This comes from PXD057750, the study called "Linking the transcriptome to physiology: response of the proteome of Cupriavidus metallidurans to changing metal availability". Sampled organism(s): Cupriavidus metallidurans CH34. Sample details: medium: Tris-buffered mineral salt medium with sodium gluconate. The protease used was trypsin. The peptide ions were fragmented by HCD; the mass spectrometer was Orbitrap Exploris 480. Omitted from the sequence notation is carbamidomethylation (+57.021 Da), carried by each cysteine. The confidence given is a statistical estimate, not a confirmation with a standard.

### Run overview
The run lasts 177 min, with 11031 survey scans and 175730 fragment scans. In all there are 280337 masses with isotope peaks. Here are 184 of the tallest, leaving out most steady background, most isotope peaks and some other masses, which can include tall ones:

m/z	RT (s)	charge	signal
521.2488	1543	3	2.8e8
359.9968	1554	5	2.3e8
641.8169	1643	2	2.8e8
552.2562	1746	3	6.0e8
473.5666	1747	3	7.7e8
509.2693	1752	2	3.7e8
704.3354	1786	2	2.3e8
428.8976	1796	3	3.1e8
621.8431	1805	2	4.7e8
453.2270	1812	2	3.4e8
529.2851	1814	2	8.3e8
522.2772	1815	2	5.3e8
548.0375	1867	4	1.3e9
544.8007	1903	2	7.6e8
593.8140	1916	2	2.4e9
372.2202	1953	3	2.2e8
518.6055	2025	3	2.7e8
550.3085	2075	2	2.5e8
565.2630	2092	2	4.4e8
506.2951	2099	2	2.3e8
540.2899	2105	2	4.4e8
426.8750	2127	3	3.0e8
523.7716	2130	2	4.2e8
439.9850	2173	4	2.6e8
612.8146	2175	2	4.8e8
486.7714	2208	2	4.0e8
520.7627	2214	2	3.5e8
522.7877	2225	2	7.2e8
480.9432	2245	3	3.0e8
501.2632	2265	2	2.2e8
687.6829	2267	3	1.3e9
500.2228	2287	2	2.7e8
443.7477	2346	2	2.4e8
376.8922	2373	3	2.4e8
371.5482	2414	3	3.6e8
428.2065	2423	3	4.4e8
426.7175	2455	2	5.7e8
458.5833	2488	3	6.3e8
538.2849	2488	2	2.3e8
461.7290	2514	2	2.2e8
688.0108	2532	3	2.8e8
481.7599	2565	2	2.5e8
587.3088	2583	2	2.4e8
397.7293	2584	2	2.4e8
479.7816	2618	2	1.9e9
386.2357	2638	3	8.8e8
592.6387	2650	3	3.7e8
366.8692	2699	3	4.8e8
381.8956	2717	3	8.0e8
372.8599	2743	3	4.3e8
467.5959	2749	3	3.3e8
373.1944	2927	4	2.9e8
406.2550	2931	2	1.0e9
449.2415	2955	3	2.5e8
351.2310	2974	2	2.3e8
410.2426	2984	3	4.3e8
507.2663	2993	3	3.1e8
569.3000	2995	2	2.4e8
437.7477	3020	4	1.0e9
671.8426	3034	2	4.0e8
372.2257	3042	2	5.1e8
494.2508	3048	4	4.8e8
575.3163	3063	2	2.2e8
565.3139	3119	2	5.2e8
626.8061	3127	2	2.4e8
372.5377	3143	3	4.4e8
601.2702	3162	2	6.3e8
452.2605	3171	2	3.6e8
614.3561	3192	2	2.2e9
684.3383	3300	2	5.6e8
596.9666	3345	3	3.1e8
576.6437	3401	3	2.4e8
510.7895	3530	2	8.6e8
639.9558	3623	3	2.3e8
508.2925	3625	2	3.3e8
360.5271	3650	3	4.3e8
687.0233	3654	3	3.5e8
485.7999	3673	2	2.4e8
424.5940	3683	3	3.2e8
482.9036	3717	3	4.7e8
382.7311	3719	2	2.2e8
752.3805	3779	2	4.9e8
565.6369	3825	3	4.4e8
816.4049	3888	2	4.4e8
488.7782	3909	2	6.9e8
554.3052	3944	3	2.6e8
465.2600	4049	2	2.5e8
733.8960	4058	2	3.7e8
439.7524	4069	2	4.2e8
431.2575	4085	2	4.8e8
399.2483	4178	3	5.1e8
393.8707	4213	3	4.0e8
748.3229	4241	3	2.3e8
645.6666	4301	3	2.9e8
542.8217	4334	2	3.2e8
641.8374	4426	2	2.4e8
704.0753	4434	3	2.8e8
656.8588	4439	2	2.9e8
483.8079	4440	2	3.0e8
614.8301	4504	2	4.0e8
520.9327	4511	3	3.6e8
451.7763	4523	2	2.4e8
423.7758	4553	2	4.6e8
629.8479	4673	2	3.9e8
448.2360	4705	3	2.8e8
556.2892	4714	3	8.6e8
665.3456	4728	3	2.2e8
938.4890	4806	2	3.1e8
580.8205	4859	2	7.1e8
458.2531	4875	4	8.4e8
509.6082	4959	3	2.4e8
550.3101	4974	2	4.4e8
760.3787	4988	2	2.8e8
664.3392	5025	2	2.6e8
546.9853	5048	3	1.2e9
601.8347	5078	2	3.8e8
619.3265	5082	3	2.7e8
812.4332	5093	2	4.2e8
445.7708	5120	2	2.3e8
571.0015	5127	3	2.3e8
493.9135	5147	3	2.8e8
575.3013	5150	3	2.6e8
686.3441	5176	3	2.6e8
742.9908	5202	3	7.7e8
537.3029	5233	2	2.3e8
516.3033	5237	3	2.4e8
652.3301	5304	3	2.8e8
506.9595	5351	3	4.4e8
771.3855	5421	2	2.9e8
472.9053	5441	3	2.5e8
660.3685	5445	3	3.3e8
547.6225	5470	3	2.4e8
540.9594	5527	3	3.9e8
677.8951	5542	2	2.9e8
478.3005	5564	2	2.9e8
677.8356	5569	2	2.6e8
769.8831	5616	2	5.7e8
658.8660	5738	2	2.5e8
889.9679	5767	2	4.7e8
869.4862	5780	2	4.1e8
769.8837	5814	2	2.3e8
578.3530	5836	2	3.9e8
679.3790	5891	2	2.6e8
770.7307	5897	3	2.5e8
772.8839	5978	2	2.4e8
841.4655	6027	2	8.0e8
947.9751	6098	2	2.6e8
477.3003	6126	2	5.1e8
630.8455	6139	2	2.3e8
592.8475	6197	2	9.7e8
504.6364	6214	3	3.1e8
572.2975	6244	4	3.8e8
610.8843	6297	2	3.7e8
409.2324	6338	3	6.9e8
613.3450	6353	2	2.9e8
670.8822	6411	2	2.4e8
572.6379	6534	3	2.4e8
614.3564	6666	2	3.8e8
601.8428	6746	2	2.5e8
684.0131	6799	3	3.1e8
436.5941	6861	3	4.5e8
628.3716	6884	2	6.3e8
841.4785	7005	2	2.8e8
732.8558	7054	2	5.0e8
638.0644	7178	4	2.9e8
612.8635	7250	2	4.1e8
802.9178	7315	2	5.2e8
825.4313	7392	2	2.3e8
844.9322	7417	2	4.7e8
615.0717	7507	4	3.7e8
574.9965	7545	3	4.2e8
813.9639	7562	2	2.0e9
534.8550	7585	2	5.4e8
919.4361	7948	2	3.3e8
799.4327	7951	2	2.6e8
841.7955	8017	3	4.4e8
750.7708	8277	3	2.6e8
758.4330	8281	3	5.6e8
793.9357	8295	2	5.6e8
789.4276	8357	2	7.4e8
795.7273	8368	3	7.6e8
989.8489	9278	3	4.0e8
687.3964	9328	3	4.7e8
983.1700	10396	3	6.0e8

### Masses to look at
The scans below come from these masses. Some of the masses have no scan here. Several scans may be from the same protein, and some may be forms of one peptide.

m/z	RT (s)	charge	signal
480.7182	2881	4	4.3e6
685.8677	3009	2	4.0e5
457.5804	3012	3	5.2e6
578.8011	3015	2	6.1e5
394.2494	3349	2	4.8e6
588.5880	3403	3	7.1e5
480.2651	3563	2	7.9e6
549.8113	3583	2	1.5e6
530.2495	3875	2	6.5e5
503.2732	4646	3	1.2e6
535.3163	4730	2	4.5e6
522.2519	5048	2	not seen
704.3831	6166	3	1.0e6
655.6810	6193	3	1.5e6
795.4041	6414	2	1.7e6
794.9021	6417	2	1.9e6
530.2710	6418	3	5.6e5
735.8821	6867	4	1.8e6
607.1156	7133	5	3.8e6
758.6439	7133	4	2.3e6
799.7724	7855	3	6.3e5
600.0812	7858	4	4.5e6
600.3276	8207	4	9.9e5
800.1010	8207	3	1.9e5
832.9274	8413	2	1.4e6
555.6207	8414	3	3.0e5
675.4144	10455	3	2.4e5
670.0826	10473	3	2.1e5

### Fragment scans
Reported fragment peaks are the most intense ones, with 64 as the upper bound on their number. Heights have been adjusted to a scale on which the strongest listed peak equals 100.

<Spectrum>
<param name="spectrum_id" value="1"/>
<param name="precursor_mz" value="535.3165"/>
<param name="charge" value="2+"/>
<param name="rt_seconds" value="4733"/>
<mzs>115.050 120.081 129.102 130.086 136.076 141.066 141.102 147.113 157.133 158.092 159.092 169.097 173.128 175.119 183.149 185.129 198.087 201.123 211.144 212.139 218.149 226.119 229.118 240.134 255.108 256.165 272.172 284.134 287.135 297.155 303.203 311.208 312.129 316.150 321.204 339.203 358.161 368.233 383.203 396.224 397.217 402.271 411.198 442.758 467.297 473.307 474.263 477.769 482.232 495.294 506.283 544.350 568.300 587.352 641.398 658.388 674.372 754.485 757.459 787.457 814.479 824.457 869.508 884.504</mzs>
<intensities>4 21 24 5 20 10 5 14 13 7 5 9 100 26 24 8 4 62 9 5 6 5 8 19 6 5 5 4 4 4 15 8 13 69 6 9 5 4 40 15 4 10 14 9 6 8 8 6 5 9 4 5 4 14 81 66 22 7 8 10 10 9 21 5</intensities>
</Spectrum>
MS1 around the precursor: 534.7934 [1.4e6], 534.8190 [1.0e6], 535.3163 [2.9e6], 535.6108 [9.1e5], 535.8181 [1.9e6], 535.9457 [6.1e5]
Fragment matches: 147.113 (y1), 303.203 (y3), 402.271 (y4), 473.307 (y5), 544.350 (y6), 641.398 (y7), 321.204 (y7^2+), 754.485 (y8), 869.508 (y9), 201.123 (b2), 316.150 (b3), 824.457 (b9), 129.102 (y1-H2O), 130.086 (y1-NH3), 173.128 (a2), 141.102 (int. PA-CO), 169.097 (int. PA), 183.149 (int. IP-CO), 211.144 (int. IP), 229.118 (int. LD), 240.134 (int. PAA), 256.165 (int. VGV), 339.203 (int. PAAV), 396.224 (int. PAAVG), 495.294 (int. PAAVGV)
ID: SLDIPAAVGVK (0.99)

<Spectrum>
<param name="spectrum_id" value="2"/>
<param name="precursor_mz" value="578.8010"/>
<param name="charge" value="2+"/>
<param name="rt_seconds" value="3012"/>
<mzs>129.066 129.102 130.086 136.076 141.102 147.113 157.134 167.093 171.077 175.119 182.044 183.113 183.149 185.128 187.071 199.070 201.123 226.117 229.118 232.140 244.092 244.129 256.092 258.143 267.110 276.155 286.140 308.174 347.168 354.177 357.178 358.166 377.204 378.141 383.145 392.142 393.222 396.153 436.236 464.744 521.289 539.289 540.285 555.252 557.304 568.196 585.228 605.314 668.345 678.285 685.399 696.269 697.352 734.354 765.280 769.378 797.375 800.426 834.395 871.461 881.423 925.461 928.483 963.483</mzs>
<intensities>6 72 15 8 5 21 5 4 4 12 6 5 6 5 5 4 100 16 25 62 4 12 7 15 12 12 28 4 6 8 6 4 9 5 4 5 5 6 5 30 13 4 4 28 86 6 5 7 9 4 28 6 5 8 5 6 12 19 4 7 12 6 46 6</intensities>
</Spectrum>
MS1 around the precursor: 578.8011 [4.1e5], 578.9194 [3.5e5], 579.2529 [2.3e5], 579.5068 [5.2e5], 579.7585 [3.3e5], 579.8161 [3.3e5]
Fragment matches: 175.119 (y1), 232.140 (y2), 347.168 (y3), 557.304 (y5), 685.399 (y6), 800.426 (y7), 871.461 (y8), 436.236 (y8^2+), 928.483 (y9), 464.744 (y9^2+), 521.289 (y10^2+), 229.118 (b2), 286.140 (b3), 357.178 (b4), 697.352 (b7), 925.461 (b9), 539.289 (y5-H2O), 201.123 (a2), 258.143 (a3), 129.066 (int. GA), 187.071 (int. AD), 244.092 (int. GAD), 244.129 (int. DK)
ID: DIGADKPLDGR (0.99)

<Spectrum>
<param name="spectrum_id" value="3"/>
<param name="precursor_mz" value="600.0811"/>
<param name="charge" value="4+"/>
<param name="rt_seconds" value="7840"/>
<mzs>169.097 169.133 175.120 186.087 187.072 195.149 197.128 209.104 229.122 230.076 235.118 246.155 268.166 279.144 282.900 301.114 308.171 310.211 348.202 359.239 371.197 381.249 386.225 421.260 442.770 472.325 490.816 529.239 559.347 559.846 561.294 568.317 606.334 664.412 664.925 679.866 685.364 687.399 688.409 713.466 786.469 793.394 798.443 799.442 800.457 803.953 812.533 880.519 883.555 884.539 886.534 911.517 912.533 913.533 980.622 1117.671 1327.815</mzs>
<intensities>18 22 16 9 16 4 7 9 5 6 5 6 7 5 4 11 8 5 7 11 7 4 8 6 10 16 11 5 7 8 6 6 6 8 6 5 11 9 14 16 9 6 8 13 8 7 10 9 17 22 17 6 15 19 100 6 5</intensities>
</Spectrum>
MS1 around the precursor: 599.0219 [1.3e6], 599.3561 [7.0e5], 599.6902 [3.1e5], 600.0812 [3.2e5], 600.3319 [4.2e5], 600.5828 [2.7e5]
Fragment matches: 175.120 (y1), 246.155 (y2), 359.239 (y3), 472.325 (y4), 713.466 (y6), 812.533 (y7), 980.622 (y9), 490.816 (y9^2+), 1117.671 (y10), 559.347 (y10^2+), 1327.815 (y12), 664.412 (y12^2+), 187.072 (b2), 301.114 (b3), 793.394 (b15^2+), 169.097 (int. PA), 186.087 (int. NA), 209.104 (int. AH), 230.076 (int. DN), 235.118 (int. HP), 268.166 (int. PAV), 308.171 (int. VAH), 348.202 (int. PLH), 381.249 (int. PAVL), 529.239 (int. HLYD), 559.846 (y10^2+ M+1)
ID: ADNAVAHLYDPLHPAVLQLIAR (0.99)
Further peaks fit a co-eluting peptide: VSNIRDLLPVLEQVAK, 3+, precursor 598.69. Ions: 685.364 (b6), 687.399 (y6), 786.469 (y7), 798.443 (b7)

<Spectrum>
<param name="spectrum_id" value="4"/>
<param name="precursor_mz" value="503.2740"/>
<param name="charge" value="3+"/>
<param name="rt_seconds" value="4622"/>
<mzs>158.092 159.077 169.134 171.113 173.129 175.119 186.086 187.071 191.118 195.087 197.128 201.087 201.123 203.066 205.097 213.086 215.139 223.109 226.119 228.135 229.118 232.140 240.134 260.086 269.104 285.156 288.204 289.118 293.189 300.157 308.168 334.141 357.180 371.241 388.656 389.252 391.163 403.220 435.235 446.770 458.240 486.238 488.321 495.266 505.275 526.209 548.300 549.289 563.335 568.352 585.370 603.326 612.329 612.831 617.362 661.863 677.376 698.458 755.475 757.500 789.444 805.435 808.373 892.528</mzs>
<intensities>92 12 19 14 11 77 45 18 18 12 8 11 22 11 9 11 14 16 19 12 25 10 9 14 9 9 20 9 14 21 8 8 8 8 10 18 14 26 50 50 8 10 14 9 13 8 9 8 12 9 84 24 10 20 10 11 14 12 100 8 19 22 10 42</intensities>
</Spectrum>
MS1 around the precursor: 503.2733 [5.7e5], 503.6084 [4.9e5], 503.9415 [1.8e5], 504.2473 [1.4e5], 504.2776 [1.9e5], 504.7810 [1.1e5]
Fragment matches: 175.119 (y1), 288.204 (y2), 389.252 (y3), 488.321 (y4), 585.370 (y5), 293.189 (y5^2+), 698.458 (y6), 755.475 (y7), 892.528 (y8), 446.770 (y8^2+), 612.329 (y11^2+), 661.863 (y12^2+), 186.086 (b2), 285.156 (b3), 371.241 (y3-H2O), 568.352 (y5-NH3), 603.326 (y11-H2O^2+), 158.092 (a2), 169.134 (int. PV-CO), 171.113 (int. AV), 173.129 (int. VT-CO), 195.087 (int. HG), 197.128 (int. PV), 201.087 (int. EA), 201.123 (int. VT), 215.139 (int. TI), 229.118 (int. VE), 269.104 (int. MH), 300.157 (int. AVE), 308.168 (int. HGL)
ID: NAVEAMHGLPVTIR (0.99)

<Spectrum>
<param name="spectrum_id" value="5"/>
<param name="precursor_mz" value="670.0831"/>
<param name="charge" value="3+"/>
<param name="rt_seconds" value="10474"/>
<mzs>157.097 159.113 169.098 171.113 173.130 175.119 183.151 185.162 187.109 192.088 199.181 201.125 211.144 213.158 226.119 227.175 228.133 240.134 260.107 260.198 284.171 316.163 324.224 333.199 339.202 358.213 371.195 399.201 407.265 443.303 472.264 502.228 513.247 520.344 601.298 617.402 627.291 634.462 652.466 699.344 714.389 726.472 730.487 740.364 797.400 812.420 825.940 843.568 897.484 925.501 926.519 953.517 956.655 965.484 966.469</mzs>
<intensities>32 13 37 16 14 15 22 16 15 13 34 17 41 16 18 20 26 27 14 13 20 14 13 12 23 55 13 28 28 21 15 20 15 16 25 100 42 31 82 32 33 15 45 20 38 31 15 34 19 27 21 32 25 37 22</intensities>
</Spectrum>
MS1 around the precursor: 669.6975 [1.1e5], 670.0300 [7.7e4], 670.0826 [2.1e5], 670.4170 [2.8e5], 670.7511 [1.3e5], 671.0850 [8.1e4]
Fragment matches: 260.198 (y2), 407.265 (y3), 520.344 (y4), 617.402 (y5), 730.487 (y6), 843.568 (y7), 956.655 (y8), 157.097 (b2), 228.133 (b3), 472.264 (b5), 601.298 (b6), 714.389 (b7), 953.517 (b10), 240.134 (int. PAA), 260.107 (int. GAM), 339.202 (int. PAAV), 358.213 (int. PLF)
ID: VGAMIEIPAAVLLLPLFLK (0.99)
Further peaks fit a co-eluting peptide: HFDQVIGVSVLLSVDNHK, 3+, precursor 669.70. Ions: 284.171 (y2), 627.291 (b5), 699.344 (y6), 797.400 (b7), 812.420 (y7)

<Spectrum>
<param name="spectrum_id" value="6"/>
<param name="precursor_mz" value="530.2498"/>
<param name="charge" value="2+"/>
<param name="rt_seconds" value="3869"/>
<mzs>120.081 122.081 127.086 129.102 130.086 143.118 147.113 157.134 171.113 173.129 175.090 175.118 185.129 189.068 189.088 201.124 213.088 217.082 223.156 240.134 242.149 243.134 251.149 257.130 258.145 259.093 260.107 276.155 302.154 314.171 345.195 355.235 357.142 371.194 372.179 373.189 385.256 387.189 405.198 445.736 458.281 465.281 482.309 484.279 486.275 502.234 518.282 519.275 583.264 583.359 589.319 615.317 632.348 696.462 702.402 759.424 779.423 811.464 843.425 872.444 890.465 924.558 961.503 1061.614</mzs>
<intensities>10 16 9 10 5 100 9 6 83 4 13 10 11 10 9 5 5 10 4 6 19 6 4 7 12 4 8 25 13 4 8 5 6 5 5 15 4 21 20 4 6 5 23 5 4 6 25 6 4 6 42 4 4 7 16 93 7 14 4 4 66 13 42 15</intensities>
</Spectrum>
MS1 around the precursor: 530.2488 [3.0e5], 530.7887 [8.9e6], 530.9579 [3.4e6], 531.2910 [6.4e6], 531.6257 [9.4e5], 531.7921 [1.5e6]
Fragment matches: 175.118 (y1), 583.264 (y4), 843.425 (y6), 217.082 (b2), 632.348 (y5-CH4SO), 779.423 (y6-CH4SO), 189.088 (a2), 120.081 (immonium F)
ID: SEFLFM[+15.9949]NR (0.85)
Further peaks fit a co-eluting peptide: VAMGLALEEK, 2+, precursor 530.79. Ions: 147.113 (y1), 171.113 (b2), 276.155 (y2), 302.154 (b3), 405.198 (y3), 518.282 (y4), 589.319 (y5), 702.402 (y6), 759.424 (y7), 890.465 (y8), 961.503 (y9)

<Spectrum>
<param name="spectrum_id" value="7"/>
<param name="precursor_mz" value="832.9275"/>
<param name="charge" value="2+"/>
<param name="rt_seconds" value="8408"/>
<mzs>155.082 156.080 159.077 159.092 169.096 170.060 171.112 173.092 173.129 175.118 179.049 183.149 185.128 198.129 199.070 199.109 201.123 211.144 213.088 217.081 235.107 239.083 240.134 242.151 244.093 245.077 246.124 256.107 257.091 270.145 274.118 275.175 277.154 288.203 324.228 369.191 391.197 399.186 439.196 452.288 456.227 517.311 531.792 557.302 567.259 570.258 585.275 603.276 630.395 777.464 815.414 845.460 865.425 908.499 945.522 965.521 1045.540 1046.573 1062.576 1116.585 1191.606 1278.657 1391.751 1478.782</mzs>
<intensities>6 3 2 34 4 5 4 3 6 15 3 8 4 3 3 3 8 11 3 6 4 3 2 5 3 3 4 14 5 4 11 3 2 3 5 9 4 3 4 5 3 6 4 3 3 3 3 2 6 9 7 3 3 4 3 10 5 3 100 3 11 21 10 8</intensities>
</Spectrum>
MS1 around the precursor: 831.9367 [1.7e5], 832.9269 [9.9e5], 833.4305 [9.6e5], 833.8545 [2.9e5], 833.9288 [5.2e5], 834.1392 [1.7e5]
Fragment matches: 175.118 (y1), 288.203 (y2), 517.311 (y4), 630.395 (y5), 777.464 (y6), 908.499 (y7), 965.521 (y8), 1062.576 (y9), 531.792 (y9^2+), 1191.606 (y10), 1278.657 (y11), 1391.751 (y12), 1478.782 (y13), 274.118 (b2), 603.276 (b5), 1045.540 (y9-NH3), 256.107 (b2-H2O), 369.191 (b3-H2O), 456.227 (b4-H2O), 585.275 (b5-H2O), 246.124 (a2), 155.082 (int. PG), 173.129 (int. SL-CO), 199.070 (int. SE-H2O), 201.123 (int. SL), 217.081 (int. SE), 242.151 (int. QL), 159.092 (immonium W)
ID: WSLSEPGMFLTQLR (0.99)

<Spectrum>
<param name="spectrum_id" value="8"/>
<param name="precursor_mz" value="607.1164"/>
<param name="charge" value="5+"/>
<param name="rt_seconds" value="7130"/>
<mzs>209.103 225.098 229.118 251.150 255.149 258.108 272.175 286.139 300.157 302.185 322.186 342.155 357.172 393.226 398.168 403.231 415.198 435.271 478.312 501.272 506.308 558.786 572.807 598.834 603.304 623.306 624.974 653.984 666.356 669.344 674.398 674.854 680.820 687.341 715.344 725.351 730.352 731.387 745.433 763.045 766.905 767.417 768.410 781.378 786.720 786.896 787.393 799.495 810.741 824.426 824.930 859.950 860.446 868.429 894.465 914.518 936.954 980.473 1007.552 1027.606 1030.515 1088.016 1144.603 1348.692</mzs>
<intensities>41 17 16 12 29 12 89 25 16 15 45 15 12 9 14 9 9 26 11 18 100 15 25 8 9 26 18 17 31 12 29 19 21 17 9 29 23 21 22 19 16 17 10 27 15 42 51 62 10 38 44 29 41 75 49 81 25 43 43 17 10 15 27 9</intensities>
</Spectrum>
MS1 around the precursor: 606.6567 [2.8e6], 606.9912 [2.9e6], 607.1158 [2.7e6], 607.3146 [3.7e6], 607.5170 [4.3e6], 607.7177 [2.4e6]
Fragment matches: 403.231 (y3), 603.304 (y5), 501.272 (y8^2+), 558.786 (y9^2+), 623.306 (y10^2+), 680.820 (y11^2+), 730.352 (y12^2+), 786.896 (y13^2+), 868.429 (y14^2+), 936.954 (y15^2+), 624.974 (y15^3+), 980.473 (y16^2+), 653.984 (y16^3+), 725.351 (y18^3+), 763.045 (y19^3+), 786.720 (y20^3+), 209.103 (b2), 322.186 (b3), 435.271 (b4), 506.308 (b5), 302.185 (b6^2+), 674.398 (b7), 745.433 (b8), 478.312 (a5), 225.098 (int. SH), 229.118 (int. LD), 251.150 (int. HI), 300.157 (int. ALD), 787.393 (y13^2+ M+1)
ID: AHILAPAALDVSHYLVDEDRLEAEVER (0.99)
Further peaks fit a co-eluting peptide: VADALGFHLLDSGALYR, 3+, precursor 606.66. Ions: 286.139 (b3), 666.356 (y6), 781.378 (y7), 894.465 (y8), 1007.552 (y9), 1144.603 (y10), 1348.692 (y12)

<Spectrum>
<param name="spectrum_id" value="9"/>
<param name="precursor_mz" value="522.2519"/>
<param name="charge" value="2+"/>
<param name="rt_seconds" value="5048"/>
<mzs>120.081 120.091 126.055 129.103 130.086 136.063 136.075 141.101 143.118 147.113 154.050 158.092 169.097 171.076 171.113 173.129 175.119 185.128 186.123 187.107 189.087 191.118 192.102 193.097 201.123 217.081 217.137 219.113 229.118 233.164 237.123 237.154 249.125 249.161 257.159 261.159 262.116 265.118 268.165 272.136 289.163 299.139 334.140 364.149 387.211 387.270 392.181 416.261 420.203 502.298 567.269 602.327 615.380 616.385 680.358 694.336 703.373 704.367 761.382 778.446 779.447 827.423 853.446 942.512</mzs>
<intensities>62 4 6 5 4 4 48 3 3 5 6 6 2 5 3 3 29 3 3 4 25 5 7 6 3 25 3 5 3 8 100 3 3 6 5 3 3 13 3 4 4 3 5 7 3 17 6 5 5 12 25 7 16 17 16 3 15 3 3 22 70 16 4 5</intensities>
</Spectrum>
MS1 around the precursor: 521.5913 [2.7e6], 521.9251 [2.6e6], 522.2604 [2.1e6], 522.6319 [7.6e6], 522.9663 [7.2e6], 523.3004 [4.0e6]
Relative to scan 6, the neutral mass is about 16.00 Da lighter. Shared peaks include that scan's b2 and y1. Moved by the same mass: scan 6's y4 to 567.269, y6 to 827.423.
Fragment matches: 175.119 (y1), 289.163 (y2), 420.203 (y3), 567.269 (y4), 680.358 (y5), 827.423 (y6), 217.081 (b2), 364.149 (b3), 158.092 (y1-NH3), 272.136 (y2-NH3), 189.087 (a2), 120.081 (immonium F)
ID: SEFLFMNR (0.99)
Further peaks fit a co-eluting peptide: TYYLDLVR, 2+, precursor 521.78. Ions: 265.118 (b2), 387.270 (y3), 502.298 (y4), 615.380 (y5), 778.446 (y6)

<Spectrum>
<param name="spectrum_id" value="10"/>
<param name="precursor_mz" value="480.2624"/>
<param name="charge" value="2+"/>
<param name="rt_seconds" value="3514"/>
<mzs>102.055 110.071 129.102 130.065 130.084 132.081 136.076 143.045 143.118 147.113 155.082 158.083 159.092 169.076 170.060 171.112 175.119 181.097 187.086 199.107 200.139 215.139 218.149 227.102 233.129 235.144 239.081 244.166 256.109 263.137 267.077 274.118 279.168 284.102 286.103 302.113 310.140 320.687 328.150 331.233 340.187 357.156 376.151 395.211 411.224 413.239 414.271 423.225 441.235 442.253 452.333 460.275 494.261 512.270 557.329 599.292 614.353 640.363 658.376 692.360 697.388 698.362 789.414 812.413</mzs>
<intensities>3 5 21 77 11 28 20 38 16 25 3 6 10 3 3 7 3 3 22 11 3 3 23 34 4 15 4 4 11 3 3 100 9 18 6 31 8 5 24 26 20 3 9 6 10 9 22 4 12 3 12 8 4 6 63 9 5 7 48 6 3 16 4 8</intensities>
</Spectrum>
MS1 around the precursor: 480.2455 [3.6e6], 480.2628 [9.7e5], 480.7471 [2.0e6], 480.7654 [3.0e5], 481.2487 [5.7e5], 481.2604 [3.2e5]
Fragment matches: 147.113 (y1), 414.271 (y4), 692.360 (y6), 789.414 (y7), 395.211 (y7^2+), 171.112 (b2), 129.102 (y1-H2O), 130.084 (y1-NH3), 512.270 (y5-NH3), 143.118 (a2), 136.076 (immonium Y)
ID: GLPYDPGIK (0.65)
Further peaks fit a co-eluting peptide: DWTPEIAK, 2+, precursor 480.24. Ions: 218.149 (y2), 302.113 (b2), 331.233 (y3), 460.275 (y4), 557.329 (y5), 658.376 (y6)

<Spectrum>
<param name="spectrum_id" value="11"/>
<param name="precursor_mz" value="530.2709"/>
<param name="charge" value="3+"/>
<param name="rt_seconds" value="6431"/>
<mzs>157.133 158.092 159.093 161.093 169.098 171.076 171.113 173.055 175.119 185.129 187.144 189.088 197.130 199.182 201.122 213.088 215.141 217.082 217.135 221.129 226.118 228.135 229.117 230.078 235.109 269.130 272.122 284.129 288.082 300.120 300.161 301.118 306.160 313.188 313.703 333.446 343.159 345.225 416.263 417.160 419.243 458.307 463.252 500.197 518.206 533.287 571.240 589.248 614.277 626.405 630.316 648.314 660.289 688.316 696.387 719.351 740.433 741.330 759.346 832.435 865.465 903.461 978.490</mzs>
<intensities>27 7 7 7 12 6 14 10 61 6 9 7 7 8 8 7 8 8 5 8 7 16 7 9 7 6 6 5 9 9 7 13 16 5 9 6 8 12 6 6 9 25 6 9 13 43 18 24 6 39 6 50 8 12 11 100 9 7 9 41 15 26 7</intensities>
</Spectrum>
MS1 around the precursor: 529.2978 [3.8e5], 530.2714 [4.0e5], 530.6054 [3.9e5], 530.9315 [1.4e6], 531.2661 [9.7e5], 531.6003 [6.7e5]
Fragment matches: 175.119 (y1), 345.225 (y3), 458.307 (y4), 626.405 (y6), 313.703 (y6^2+), 740.433 (y7), 173.055 (b2), 288.082 (b3), 158.092 (y1-NH3)
ID: GDDFETALNPALGLR (0.90)
Further peaks fit a co-eluting peptide: TSEEAAVALADNLMR, 3+, precursor 530.93. Ions: 189.088 (b2), 306.160 (y2), 419.243 (y3), 518.206 (b5), 533.287 (y4), 589.248 (b6), 648.314 (y5), 688.316 (b7), 719.351 (y6), 832.435 (y7)

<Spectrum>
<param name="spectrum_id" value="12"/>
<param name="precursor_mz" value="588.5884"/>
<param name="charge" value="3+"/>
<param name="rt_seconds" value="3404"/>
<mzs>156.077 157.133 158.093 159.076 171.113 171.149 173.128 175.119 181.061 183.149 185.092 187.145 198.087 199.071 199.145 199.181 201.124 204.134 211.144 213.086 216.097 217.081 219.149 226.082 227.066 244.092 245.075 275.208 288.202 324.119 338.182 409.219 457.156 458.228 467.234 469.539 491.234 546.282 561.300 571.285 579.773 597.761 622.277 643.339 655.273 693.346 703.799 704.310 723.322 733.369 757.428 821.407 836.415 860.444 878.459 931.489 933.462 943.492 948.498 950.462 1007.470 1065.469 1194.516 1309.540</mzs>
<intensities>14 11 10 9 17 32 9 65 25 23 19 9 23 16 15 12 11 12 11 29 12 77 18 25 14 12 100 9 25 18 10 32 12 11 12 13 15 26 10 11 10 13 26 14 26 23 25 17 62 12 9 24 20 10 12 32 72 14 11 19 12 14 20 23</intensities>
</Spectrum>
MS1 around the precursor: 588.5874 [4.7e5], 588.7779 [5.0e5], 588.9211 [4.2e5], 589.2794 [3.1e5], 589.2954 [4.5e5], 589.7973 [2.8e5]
Fragment matches: 175.119 (y1), 338.182 (y2), 409.219 (y3), 546.282 (y4), 693.346 (y5), 821.407 (y6), 1065.469 (y8), 1194.516 (y9), 597.761 (y9^2+), 1309.540 (y10), 655.273 (y10^2+), 703.799 (y11^2+), 469.539 (y11^3+), 245.075 (b2), 158.093 (y1-NH3), 227.066 (b2-H2O), 217.081 (a2), 457.156 (int. PDED)
ID: DELPDEDEQFHAYR (0.99)
Further peaks fit a co-eluting peptide: QDPLTMNMAR, 2+, precursor 588.78. Ions: 244.092 (b2), 622.277 (y5), 723.322 (y6), 836.415 (y7), 933.462 (y8)

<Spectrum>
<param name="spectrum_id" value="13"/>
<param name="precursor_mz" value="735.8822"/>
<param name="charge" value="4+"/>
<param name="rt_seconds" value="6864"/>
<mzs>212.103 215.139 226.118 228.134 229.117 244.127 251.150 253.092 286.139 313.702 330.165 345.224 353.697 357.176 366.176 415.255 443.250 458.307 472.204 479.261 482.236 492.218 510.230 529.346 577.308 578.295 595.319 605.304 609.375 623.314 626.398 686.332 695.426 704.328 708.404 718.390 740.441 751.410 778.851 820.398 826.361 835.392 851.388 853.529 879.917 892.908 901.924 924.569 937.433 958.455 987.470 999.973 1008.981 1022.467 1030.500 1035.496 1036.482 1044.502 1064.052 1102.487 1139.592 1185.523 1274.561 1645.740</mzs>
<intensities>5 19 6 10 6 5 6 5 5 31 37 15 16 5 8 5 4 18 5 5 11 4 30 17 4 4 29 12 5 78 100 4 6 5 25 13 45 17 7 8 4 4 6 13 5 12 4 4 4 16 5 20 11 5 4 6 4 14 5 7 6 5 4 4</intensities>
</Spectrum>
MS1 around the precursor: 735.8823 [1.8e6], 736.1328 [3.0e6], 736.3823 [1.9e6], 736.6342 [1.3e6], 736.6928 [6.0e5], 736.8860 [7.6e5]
Relative to scan 11, the neutral mass is about 1351.71 Da heavier. Shared peaks include scan 11's y3, y4, y6, y6^2+ and y7.
Fragment matches: 345.224 (y3), 458.307 (y4), 529.346 (y5), 626.398 (y6), 313.702 (y6^2+), 740.441 (y7), 853.529 (y8), 924.569 (y9), 1064.052 (y20^2+), 215.139 (b2), 330.165 (b3), 443.250 (b4), 686.332 (b7), 1139.592 (b11), 820.398 (b16^2+), 958.455 (b18^2+), 1008.981 (b19^2+), 1044.502 (b20^2+), 609.375 (y6-NH3), 999.973 (b19-H2O^2+), 1035.496 (b20-H2O^2+), 415.255 (a4), 212.103 (int. NP), 228.134 (int. LN), 229.117 (int. ID), 244.127 (int. DK), 286.139 (int. DIG), 357.176 (int. DIGA)
ID: TIDIGADKPLDGRGDDFETALNPALGLR (0.99)

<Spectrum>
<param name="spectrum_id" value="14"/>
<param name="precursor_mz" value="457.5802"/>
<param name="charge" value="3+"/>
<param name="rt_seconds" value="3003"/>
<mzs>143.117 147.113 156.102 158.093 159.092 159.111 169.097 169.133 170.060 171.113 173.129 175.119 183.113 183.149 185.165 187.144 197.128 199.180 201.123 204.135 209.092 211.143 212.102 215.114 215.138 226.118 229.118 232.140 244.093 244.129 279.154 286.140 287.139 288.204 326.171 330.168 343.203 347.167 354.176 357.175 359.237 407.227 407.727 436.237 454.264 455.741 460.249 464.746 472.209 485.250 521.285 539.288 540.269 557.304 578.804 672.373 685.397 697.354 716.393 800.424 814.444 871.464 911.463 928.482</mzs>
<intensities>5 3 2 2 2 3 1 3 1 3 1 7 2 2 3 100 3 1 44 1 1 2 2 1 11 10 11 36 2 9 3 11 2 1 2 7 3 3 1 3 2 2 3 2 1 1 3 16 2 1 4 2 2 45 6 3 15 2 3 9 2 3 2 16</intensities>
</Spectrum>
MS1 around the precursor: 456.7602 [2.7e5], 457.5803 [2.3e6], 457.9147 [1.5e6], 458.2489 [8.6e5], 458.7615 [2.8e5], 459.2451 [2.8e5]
Against scan 2, the neutral mass is about 214.13 Da heavier. The peaks in common include that scan's y5, y6, y7, y8, y8^2+, y9, y9^2+ and y10^2+.
Fragment matches: 175.119 (y1), 232.140 (y2), 347.167 (y3), 460.249 (y4), 557.304 (y5), 279.154 (y5^2+), 685.397 (y6), 343.203 (y6^2+), 800.424 (y7), 871.464 (y8), 436.237 (y8^2+), 928.482 (y9), 464.746 (y9^2+), 521.285 (y10^2+), 578.804 (y11^2+), 215.138 (b2), 330.168 (b3), 158.093 (y1-NH3), 215.114 (y2-NH3), 539.288 (y5-H2O), 911.463 (y9-NH3), 455.741 (y9-H2O^2+), 197.128 (b2-H2O), 187.144 (a2), 143.117 (int. IG-CO), 171.113 (int. IG), 183.149 (int. PL-CO), 201.123 (int. ID-CO), 211.143 (int. PL), 229.118 (int. ID), 244.093 (int. GAD), 244.129 (int. DK), 286.140 (int. DIG), 326.171 (int. PLD), 357.175 (int. DIGA), 454.264 (int. DKPL)
ID: TIDIGADKPLDGR (0.99)

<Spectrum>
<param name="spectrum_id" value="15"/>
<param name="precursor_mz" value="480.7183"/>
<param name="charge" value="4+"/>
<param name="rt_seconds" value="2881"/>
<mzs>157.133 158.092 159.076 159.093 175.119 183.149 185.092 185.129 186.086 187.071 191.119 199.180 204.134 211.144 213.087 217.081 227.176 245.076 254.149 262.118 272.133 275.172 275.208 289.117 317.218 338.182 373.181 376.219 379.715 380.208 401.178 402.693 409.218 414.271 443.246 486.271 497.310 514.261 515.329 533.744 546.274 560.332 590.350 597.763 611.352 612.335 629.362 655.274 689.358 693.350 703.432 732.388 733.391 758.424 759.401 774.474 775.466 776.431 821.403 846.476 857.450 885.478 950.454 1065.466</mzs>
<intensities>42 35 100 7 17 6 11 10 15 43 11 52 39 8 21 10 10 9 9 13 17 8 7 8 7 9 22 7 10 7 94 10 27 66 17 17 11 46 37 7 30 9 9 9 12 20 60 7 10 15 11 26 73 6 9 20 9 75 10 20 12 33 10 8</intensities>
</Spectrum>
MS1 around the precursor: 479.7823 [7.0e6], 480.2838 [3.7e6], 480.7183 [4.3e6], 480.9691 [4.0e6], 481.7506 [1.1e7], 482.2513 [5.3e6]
Compared with scan 12, the neutral mass is about 156.10 Da heavier. The peaks in common include scan 12's y2, y3, y4, y5, y6, y8, y9^2+ and y10^2+. Moved by the same mass: scan 12's b2 to 401.178 (b3 here).
Fragment matches: 175.119 (y1), 338.182 (y2), 409.218 (y3), 546.274 (y4), 693.350 (y5), 821.403 (y6), 950.454 (y7), 1065.466 (y8), 597.763 (y9^2+), 655.274 (y10^2+), 272.133 (b2), 401.178 (b3), 514.261 (b4), 158.092 (y1-NH3), 402.693 (y6-NH3^2+), 373.181 (a3)
ID: RDELPDEDEQFHAYR (0.99)

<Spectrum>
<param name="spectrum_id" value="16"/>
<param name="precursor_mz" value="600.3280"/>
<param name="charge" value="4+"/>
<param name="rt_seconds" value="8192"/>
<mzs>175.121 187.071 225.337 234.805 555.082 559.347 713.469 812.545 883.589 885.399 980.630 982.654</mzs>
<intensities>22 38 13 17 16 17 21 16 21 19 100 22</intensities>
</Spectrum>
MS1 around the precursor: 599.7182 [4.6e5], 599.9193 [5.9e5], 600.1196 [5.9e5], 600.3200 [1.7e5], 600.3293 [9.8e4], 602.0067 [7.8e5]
Relative to scan 3, the neutral mass is about 0.99 Da heavier. The peaks in common include scan 3's b2, y1, y6, y7, y9 and y10^2+.
Fragment matches: 175.121 (y1), 713.469 (y6), 812.545 (y7), 883.589 (y8), 980.630 (y9), 559.347 (y10^2+), 187.071 (b2)
ID: ADN[+0.9840]AVAHLYDPLHPAVLQLIAR (0.90)

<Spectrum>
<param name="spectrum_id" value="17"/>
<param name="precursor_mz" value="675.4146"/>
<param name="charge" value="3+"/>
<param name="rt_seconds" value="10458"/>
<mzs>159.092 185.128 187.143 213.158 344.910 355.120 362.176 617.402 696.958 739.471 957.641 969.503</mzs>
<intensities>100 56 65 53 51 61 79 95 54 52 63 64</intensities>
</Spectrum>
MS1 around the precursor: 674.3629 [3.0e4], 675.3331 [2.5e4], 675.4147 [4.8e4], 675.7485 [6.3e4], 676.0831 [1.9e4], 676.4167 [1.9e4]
Fragment matches: 617.402 (y5), 969.503 (b10)
ID: VGAM[+15.9949]IEIPAAVLLLPLFLK (0.60)

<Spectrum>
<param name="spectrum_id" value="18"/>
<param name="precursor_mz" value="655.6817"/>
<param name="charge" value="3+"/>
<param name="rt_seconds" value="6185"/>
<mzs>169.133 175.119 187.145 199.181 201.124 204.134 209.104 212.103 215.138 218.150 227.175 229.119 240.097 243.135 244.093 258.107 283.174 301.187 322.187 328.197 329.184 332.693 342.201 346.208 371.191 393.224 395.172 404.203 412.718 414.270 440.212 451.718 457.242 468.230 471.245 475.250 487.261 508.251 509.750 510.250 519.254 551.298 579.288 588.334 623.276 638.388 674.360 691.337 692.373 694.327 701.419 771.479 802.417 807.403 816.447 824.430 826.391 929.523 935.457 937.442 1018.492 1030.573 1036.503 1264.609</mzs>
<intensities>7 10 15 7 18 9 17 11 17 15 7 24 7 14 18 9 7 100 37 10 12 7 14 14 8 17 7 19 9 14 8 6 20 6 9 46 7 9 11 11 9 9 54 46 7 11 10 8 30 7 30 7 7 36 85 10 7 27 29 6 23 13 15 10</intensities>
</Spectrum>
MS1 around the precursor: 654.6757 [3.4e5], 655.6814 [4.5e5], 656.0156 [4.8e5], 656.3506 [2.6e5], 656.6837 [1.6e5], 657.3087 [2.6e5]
Fragment matches: 218.150 (y2), 346.208 (y3), 475.250 (y4), 588.334 (y5), 701.419 (y6), 816.447 (y7), 929.523 (y8), 1030.573 (y9), 322.187 (b3), 393.224 (b4), 579.288 (b6), 692.373 (b7), 807.403 (b8), 404.203 (b8^2+), 935.457 (b9), 468.230 (b9^2+), 1036.503 (b10), 1264.609 (b12), 201.124 (y2-NH3), 328.197 (y3-H2O), 329.184 (y3-NH3), 457.242 (y4-H2O), 674.360 (b7-H2O), 1018.492 (b10-H2O), 509.750 (b10-H2O^2+), 187.145 (int. TL-CO), 199.181 (int. LI-CO), 209.104 (int. AH), 215.138 (int. TL), 227.175 (int. LI), 229.119 (int. ID), 240.097 (int. EQ-H2O), 243.135 (int. EI), 244.093 (int. DQ), 258.107 (int. EQ), 342.201 (int. LDL), 371.191 (int. IEQ), 471.245 (int. DLIE), 510.250 (b10-H2O^2+ M+1)
ID: LAHAGEIDQTLDLIEQAK (0.99)

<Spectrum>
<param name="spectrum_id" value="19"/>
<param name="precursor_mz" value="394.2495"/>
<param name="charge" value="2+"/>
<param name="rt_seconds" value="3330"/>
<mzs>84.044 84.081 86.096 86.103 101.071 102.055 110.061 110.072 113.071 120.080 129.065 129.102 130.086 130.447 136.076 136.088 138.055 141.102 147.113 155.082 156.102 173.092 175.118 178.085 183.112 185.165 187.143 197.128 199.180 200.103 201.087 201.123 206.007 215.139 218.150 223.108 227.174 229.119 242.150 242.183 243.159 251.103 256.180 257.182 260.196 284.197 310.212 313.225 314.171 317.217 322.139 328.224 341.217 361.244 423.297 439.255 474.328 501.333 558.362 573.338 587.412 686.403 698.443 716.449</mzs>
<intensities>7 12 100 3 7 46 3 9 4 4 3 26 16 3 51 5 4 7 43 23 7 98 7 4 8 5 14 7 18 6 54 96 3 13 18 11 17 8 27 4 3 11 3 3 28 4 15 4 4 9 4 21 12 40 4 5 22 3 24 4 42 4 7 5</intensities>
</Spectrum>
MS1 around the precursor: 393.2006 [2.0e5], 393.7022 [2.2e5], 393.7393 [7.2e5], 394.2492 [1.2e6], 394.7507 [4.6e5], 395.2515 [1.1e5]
Fragment matches: 147.113 (y1), 260.196 (y2), 361.244 (y3), 474.328 (y4), 587.412 (y5), 716.449 (y6), 201.087 (b2), 314.171 (b3), 129.102 (y1-H2O), 130.086 (y1-NH3), 698.443 (y6-H2O), 173.092 (a2), 187.143 (int. IT-CO), 197.128 (int. IT-H2O), 199.180 (int. LI-CO), 215.139 (int. IT), 227.174 (int. LI), 310.212 (int. LIT-H2O), 328.224 (int. LIT), 84.044 (immonium E-H2O), 84.081 (immonium K-NH3), 86.096 (immonium L/I), 102.055 (immonium E)
ID: AELITLK (0.99)

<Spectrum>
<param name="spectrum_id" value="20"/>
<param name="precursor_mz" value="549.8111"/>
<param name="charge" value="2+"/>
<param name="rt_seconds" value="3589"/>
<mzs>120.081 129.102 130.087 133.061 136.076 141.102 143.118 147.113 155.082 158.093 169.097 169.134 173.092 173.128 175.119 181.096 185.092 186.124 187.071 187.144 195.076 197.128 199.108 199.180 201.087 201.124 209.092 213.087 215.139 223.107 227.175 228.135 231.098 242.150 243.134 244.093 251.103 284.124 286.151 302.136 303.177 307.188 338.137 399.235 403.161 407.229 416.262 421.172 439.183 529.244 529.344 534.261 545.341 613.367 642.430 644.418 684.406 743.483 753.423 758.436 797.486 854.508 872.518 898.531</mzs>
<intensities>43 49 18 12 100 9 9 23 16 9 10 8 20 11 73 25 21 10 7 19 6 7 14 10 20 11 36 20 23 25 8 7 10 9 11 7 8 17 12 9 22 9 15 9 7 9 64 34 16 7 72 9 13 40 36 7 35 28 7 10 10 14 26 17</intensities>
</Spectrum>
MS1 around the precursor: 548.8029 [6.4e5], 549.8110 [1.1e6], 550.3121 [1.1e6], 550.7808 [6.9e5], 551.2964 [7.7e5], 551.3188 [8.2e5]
Fragment matches: 175.119 (y1), 303.177 (y2), 416.262 (y3), 529.344 (y4), 642.430 (y5), 743.483 (y6), 872.518 (y7), 158.093 (y1-NH3), 286.151 (y2-NH3), 399.235 (y3-NH3), 854.508 (y7-H2O), 209.092 (b2-H2O), 338.137 (b3-H2O), 439.183 (b4-H2O), 199.108 (a2)
ID: EPETLILQR (0.99)

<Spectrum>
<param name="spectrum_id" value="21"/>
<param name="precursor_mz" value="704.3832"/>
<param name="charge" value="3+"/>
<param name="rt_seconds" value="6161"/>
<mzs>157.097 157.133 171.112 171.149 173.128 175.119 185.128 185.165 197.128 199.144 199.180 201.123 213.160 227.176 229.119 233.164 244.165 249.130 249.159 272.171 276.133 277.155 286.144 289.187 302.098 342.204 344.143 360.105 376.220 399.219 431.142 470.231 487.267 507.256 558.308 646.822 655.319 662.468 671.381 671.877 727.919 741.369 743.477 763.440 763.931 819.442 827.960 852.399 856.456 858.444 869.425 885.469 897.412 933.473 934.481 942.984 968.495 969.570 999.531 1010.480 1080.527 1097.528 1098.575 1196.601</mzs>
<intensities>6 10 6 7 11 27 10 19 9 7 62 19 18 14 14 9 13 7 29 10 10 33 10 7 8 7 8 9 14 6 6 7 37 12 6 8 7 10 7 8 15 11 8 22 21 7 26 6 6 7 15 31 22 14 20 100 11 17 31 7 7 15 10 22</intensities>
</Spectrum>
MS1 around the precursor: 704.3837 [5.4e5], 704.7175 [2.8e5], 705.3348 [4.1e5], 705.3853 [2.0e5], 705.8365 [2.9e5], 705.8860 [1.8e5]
Fragment matches: 175.119 (y1), 743.477 (y6), 969.570 (y8), 671.381 (y11^2+), 727.919 (y12^2+), 763.440 (y13^2+), 827.960 (y14^2+), 885.469 (y15^2+), 942.984 (y16^2+), 999.531 (y17^2+), 227.176 (b2), 342.204 (b3), 819.442 (y14-NH3^2+), 934.481 (y16-NH3^2+), 199.180 (a2), 157.133 (int. AL-CO), 173.128 (int. LS-CO), 185.128 (int. AL), 201.123 (int. LS), 229.119 (int. LD), 344.143 (int. LDD), 360.105 (int. DDE), 431.142 (int. DDEA), 671.877 (y11^2+ M+1)
ID: ILDDEALSREPETLILQR (0.99)

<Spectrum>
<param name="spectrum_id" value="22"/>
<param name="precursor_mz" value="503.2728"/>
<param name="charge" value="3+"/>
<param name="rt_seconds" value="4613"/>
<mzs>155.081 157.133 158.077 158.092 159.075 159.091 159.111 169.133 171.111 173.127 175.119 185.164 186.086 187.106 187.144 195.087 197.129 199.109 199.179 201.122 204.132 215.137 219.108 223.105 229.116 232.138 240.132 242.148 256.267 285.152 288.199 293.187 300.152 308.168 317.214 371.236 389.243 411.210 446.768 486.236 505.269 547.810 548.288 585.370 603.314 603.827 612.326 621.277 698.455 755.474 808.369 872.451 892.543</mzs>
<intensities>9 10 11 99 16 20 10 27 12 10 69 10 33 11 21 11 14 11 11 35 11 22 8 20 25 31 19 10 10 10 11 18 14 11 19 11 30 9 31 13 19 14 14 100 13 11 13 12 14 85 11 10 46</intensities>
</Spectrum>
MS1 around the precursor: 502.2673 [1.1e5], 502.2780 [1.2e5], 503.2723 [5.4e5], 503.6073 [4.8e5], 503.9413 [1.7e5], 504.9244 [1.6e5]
The same precursor as scan 4 and at about the same time. Shared peaks include scan 4's y3, y5, y5^2+, y6, y7, y8, y8^2+ and y11^2+.
Fragment matches: 175.119 (y1), 288.199 (y2), 389.243 (y3), 585.370 (y5), 293.187 (y5^2+), 698.455 (y6), 755.474 (y7), 892.543 (y8), 446.768 (y8^2+), 547.810 (y10^2+), 612.326 (y11^2+), 186.086 (b2), 285.152 (b3), 371.236 (y3-H2O), 603.314 (y11-H2O^2+), 603.827 (y11-NH3^2+), 158.092 (a2), 169.133 (int. PV-CO), 171.111 (int. AV), 173.127 (int. VT-CO), 187.144 (int. TI-CO), 195.087 (int. HG), 197.129 (int. PV), 201.122 (int. VT), 215.137 (int. TI), 229.116 (int. VE), 300.152 (int. AVE), 308.168 (int. HGL)
ID: NAVEAMHGLPVTIR (0.99)

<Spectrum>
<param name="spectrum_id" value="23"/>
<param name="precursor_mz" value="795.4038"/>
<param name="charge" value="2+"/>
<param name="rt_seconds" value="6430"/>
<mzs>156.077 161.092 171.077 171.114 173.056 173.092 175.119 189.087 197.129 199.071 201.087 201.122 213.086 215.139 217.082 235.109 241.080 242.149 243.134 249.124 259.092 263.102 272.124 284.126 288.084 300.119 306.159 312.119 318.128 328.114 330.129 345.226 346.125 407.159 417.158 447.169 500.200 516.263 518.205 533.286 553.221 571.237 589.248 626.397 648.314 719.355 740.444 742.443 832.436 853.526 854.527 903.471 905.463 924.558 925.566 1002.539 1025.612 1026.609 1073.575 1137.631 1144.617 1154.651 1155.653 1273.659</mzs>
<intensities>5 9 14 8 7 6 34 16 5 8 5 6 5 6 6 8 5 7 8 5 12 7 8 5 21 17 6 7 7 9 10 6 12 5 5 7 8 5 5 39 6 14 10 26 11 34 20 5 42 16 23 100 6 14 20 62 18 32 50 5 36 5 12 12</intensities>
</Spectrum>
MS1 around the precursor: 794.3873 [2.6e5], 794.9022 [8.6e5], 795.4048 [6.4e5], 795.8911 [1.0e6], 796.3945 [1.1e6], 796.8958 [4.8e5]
Fragment matches: 175.119 (y1), 345.226 (y3), 626.397 (y6), 740.444 (y7), 853.526 (y8), 924.558 (y9), 1025.612 (y10), 1154.651 (y11), 173.056 (b2), 288.084 (b3), 1137.631 (y11-NH3), 854.527 (y8 M+1), 925.566 (y9 M+1), 1026.609 (y10 M+1), 1155.653 (y11 M+1)
ID: GDDFETALNPALGLR via the M+1 peak (0.99)

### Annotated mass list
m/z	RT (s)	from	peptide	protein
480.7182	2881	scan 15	RDELPDEDEQFHAYR	ptsI
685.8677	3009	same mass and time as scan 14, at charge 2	TIDIGADKPLDGR	ptsI
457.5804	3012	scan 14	TIDIGADKPLDGR	ptsI
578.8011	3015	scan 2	DIGADKPLDGR	ptsI
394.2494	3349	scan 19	AELITLK	ptsI
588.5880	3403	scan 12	DELPDEDEQFHAYR	ptsI
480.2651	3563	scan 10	GLPYDPGIK (uncertain)	ptsI, if the peptide is right
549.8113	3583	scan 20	EPETLILQR	ptsI
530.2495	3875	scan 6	SEFLFM[+15.9949]NR	ptsI
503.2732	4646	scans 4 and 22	NAVEAMHGLPVTIR	ptsI
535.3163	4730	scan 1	SLDIPAAVGVK	ptsI
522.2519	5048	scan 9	SEFLFMNR	ptsI
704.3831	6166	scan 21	ILDDEALSREPETLILQR	ptsI
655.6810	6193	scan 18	LAHAGEIDQTLDLIEQAK	ptsI
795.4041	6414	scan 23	GDDFETALNPALGLR via the M+1 peak	ptsI
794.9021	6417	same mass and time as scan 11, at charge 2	GDDFETALNPALGLR	ptsI
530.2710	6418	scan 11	GDDFETALNPALGLR	ptsI
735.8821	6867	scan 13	TIDIGADKPLDGRGDDFETALNPALGLR	ptsI
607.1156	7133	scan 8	AHILAPAALDVSHYLVDEDRLEAEVER	ptsI
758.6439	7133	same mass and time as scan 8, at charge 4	AHILAPAALDVSHYLVDEDRLEAEVER	ptsI
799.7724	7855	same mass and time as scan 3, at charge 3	ADNAVAHLYDPLHPAVLQLIAR	ptsI
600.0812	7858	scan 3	ADNAVAHLYDPLHPAVLQLIAR	ptsI
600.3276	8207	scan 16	ADN[+0.9840]AVAHLYDPLHPAVLQLIAR	ptsI
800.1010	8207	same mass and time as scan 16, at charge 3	ADN[+0.9840]AVAHLYDPLHPAVLQLIAR	ptsI
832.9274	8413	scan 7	WSLSEPGMFLTQLR	ptsI
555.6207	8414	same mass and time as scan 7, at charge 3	WSLSEPGMFLTQLR	ptsI
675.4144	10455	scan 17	VGAM[+15.9949]IEIPAAVLLLPLFLK (uncertain)	ptsI, if the peptide is right
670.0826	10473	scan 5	VGAMIEIPAAVLLLPLFLK	ptsI

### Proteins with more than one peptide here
- Scans 1, 2, 3, 4, 5, 6, 7, 8, 9, 11, 12, 13, 14, 15, 16, 18, 19, 20, 21, 22 and 23: 17 peptides of Phosphoenolpyruvate-protein phosphotransferase (ptsI, Q1LRU4). These scans cover residues 19-45, 55-61, 82-99, 208-218, 309-373, 377-390, 408-425, 441-459 and 481-502 of its 585 residues. Scans 10 and 17 may belong here too.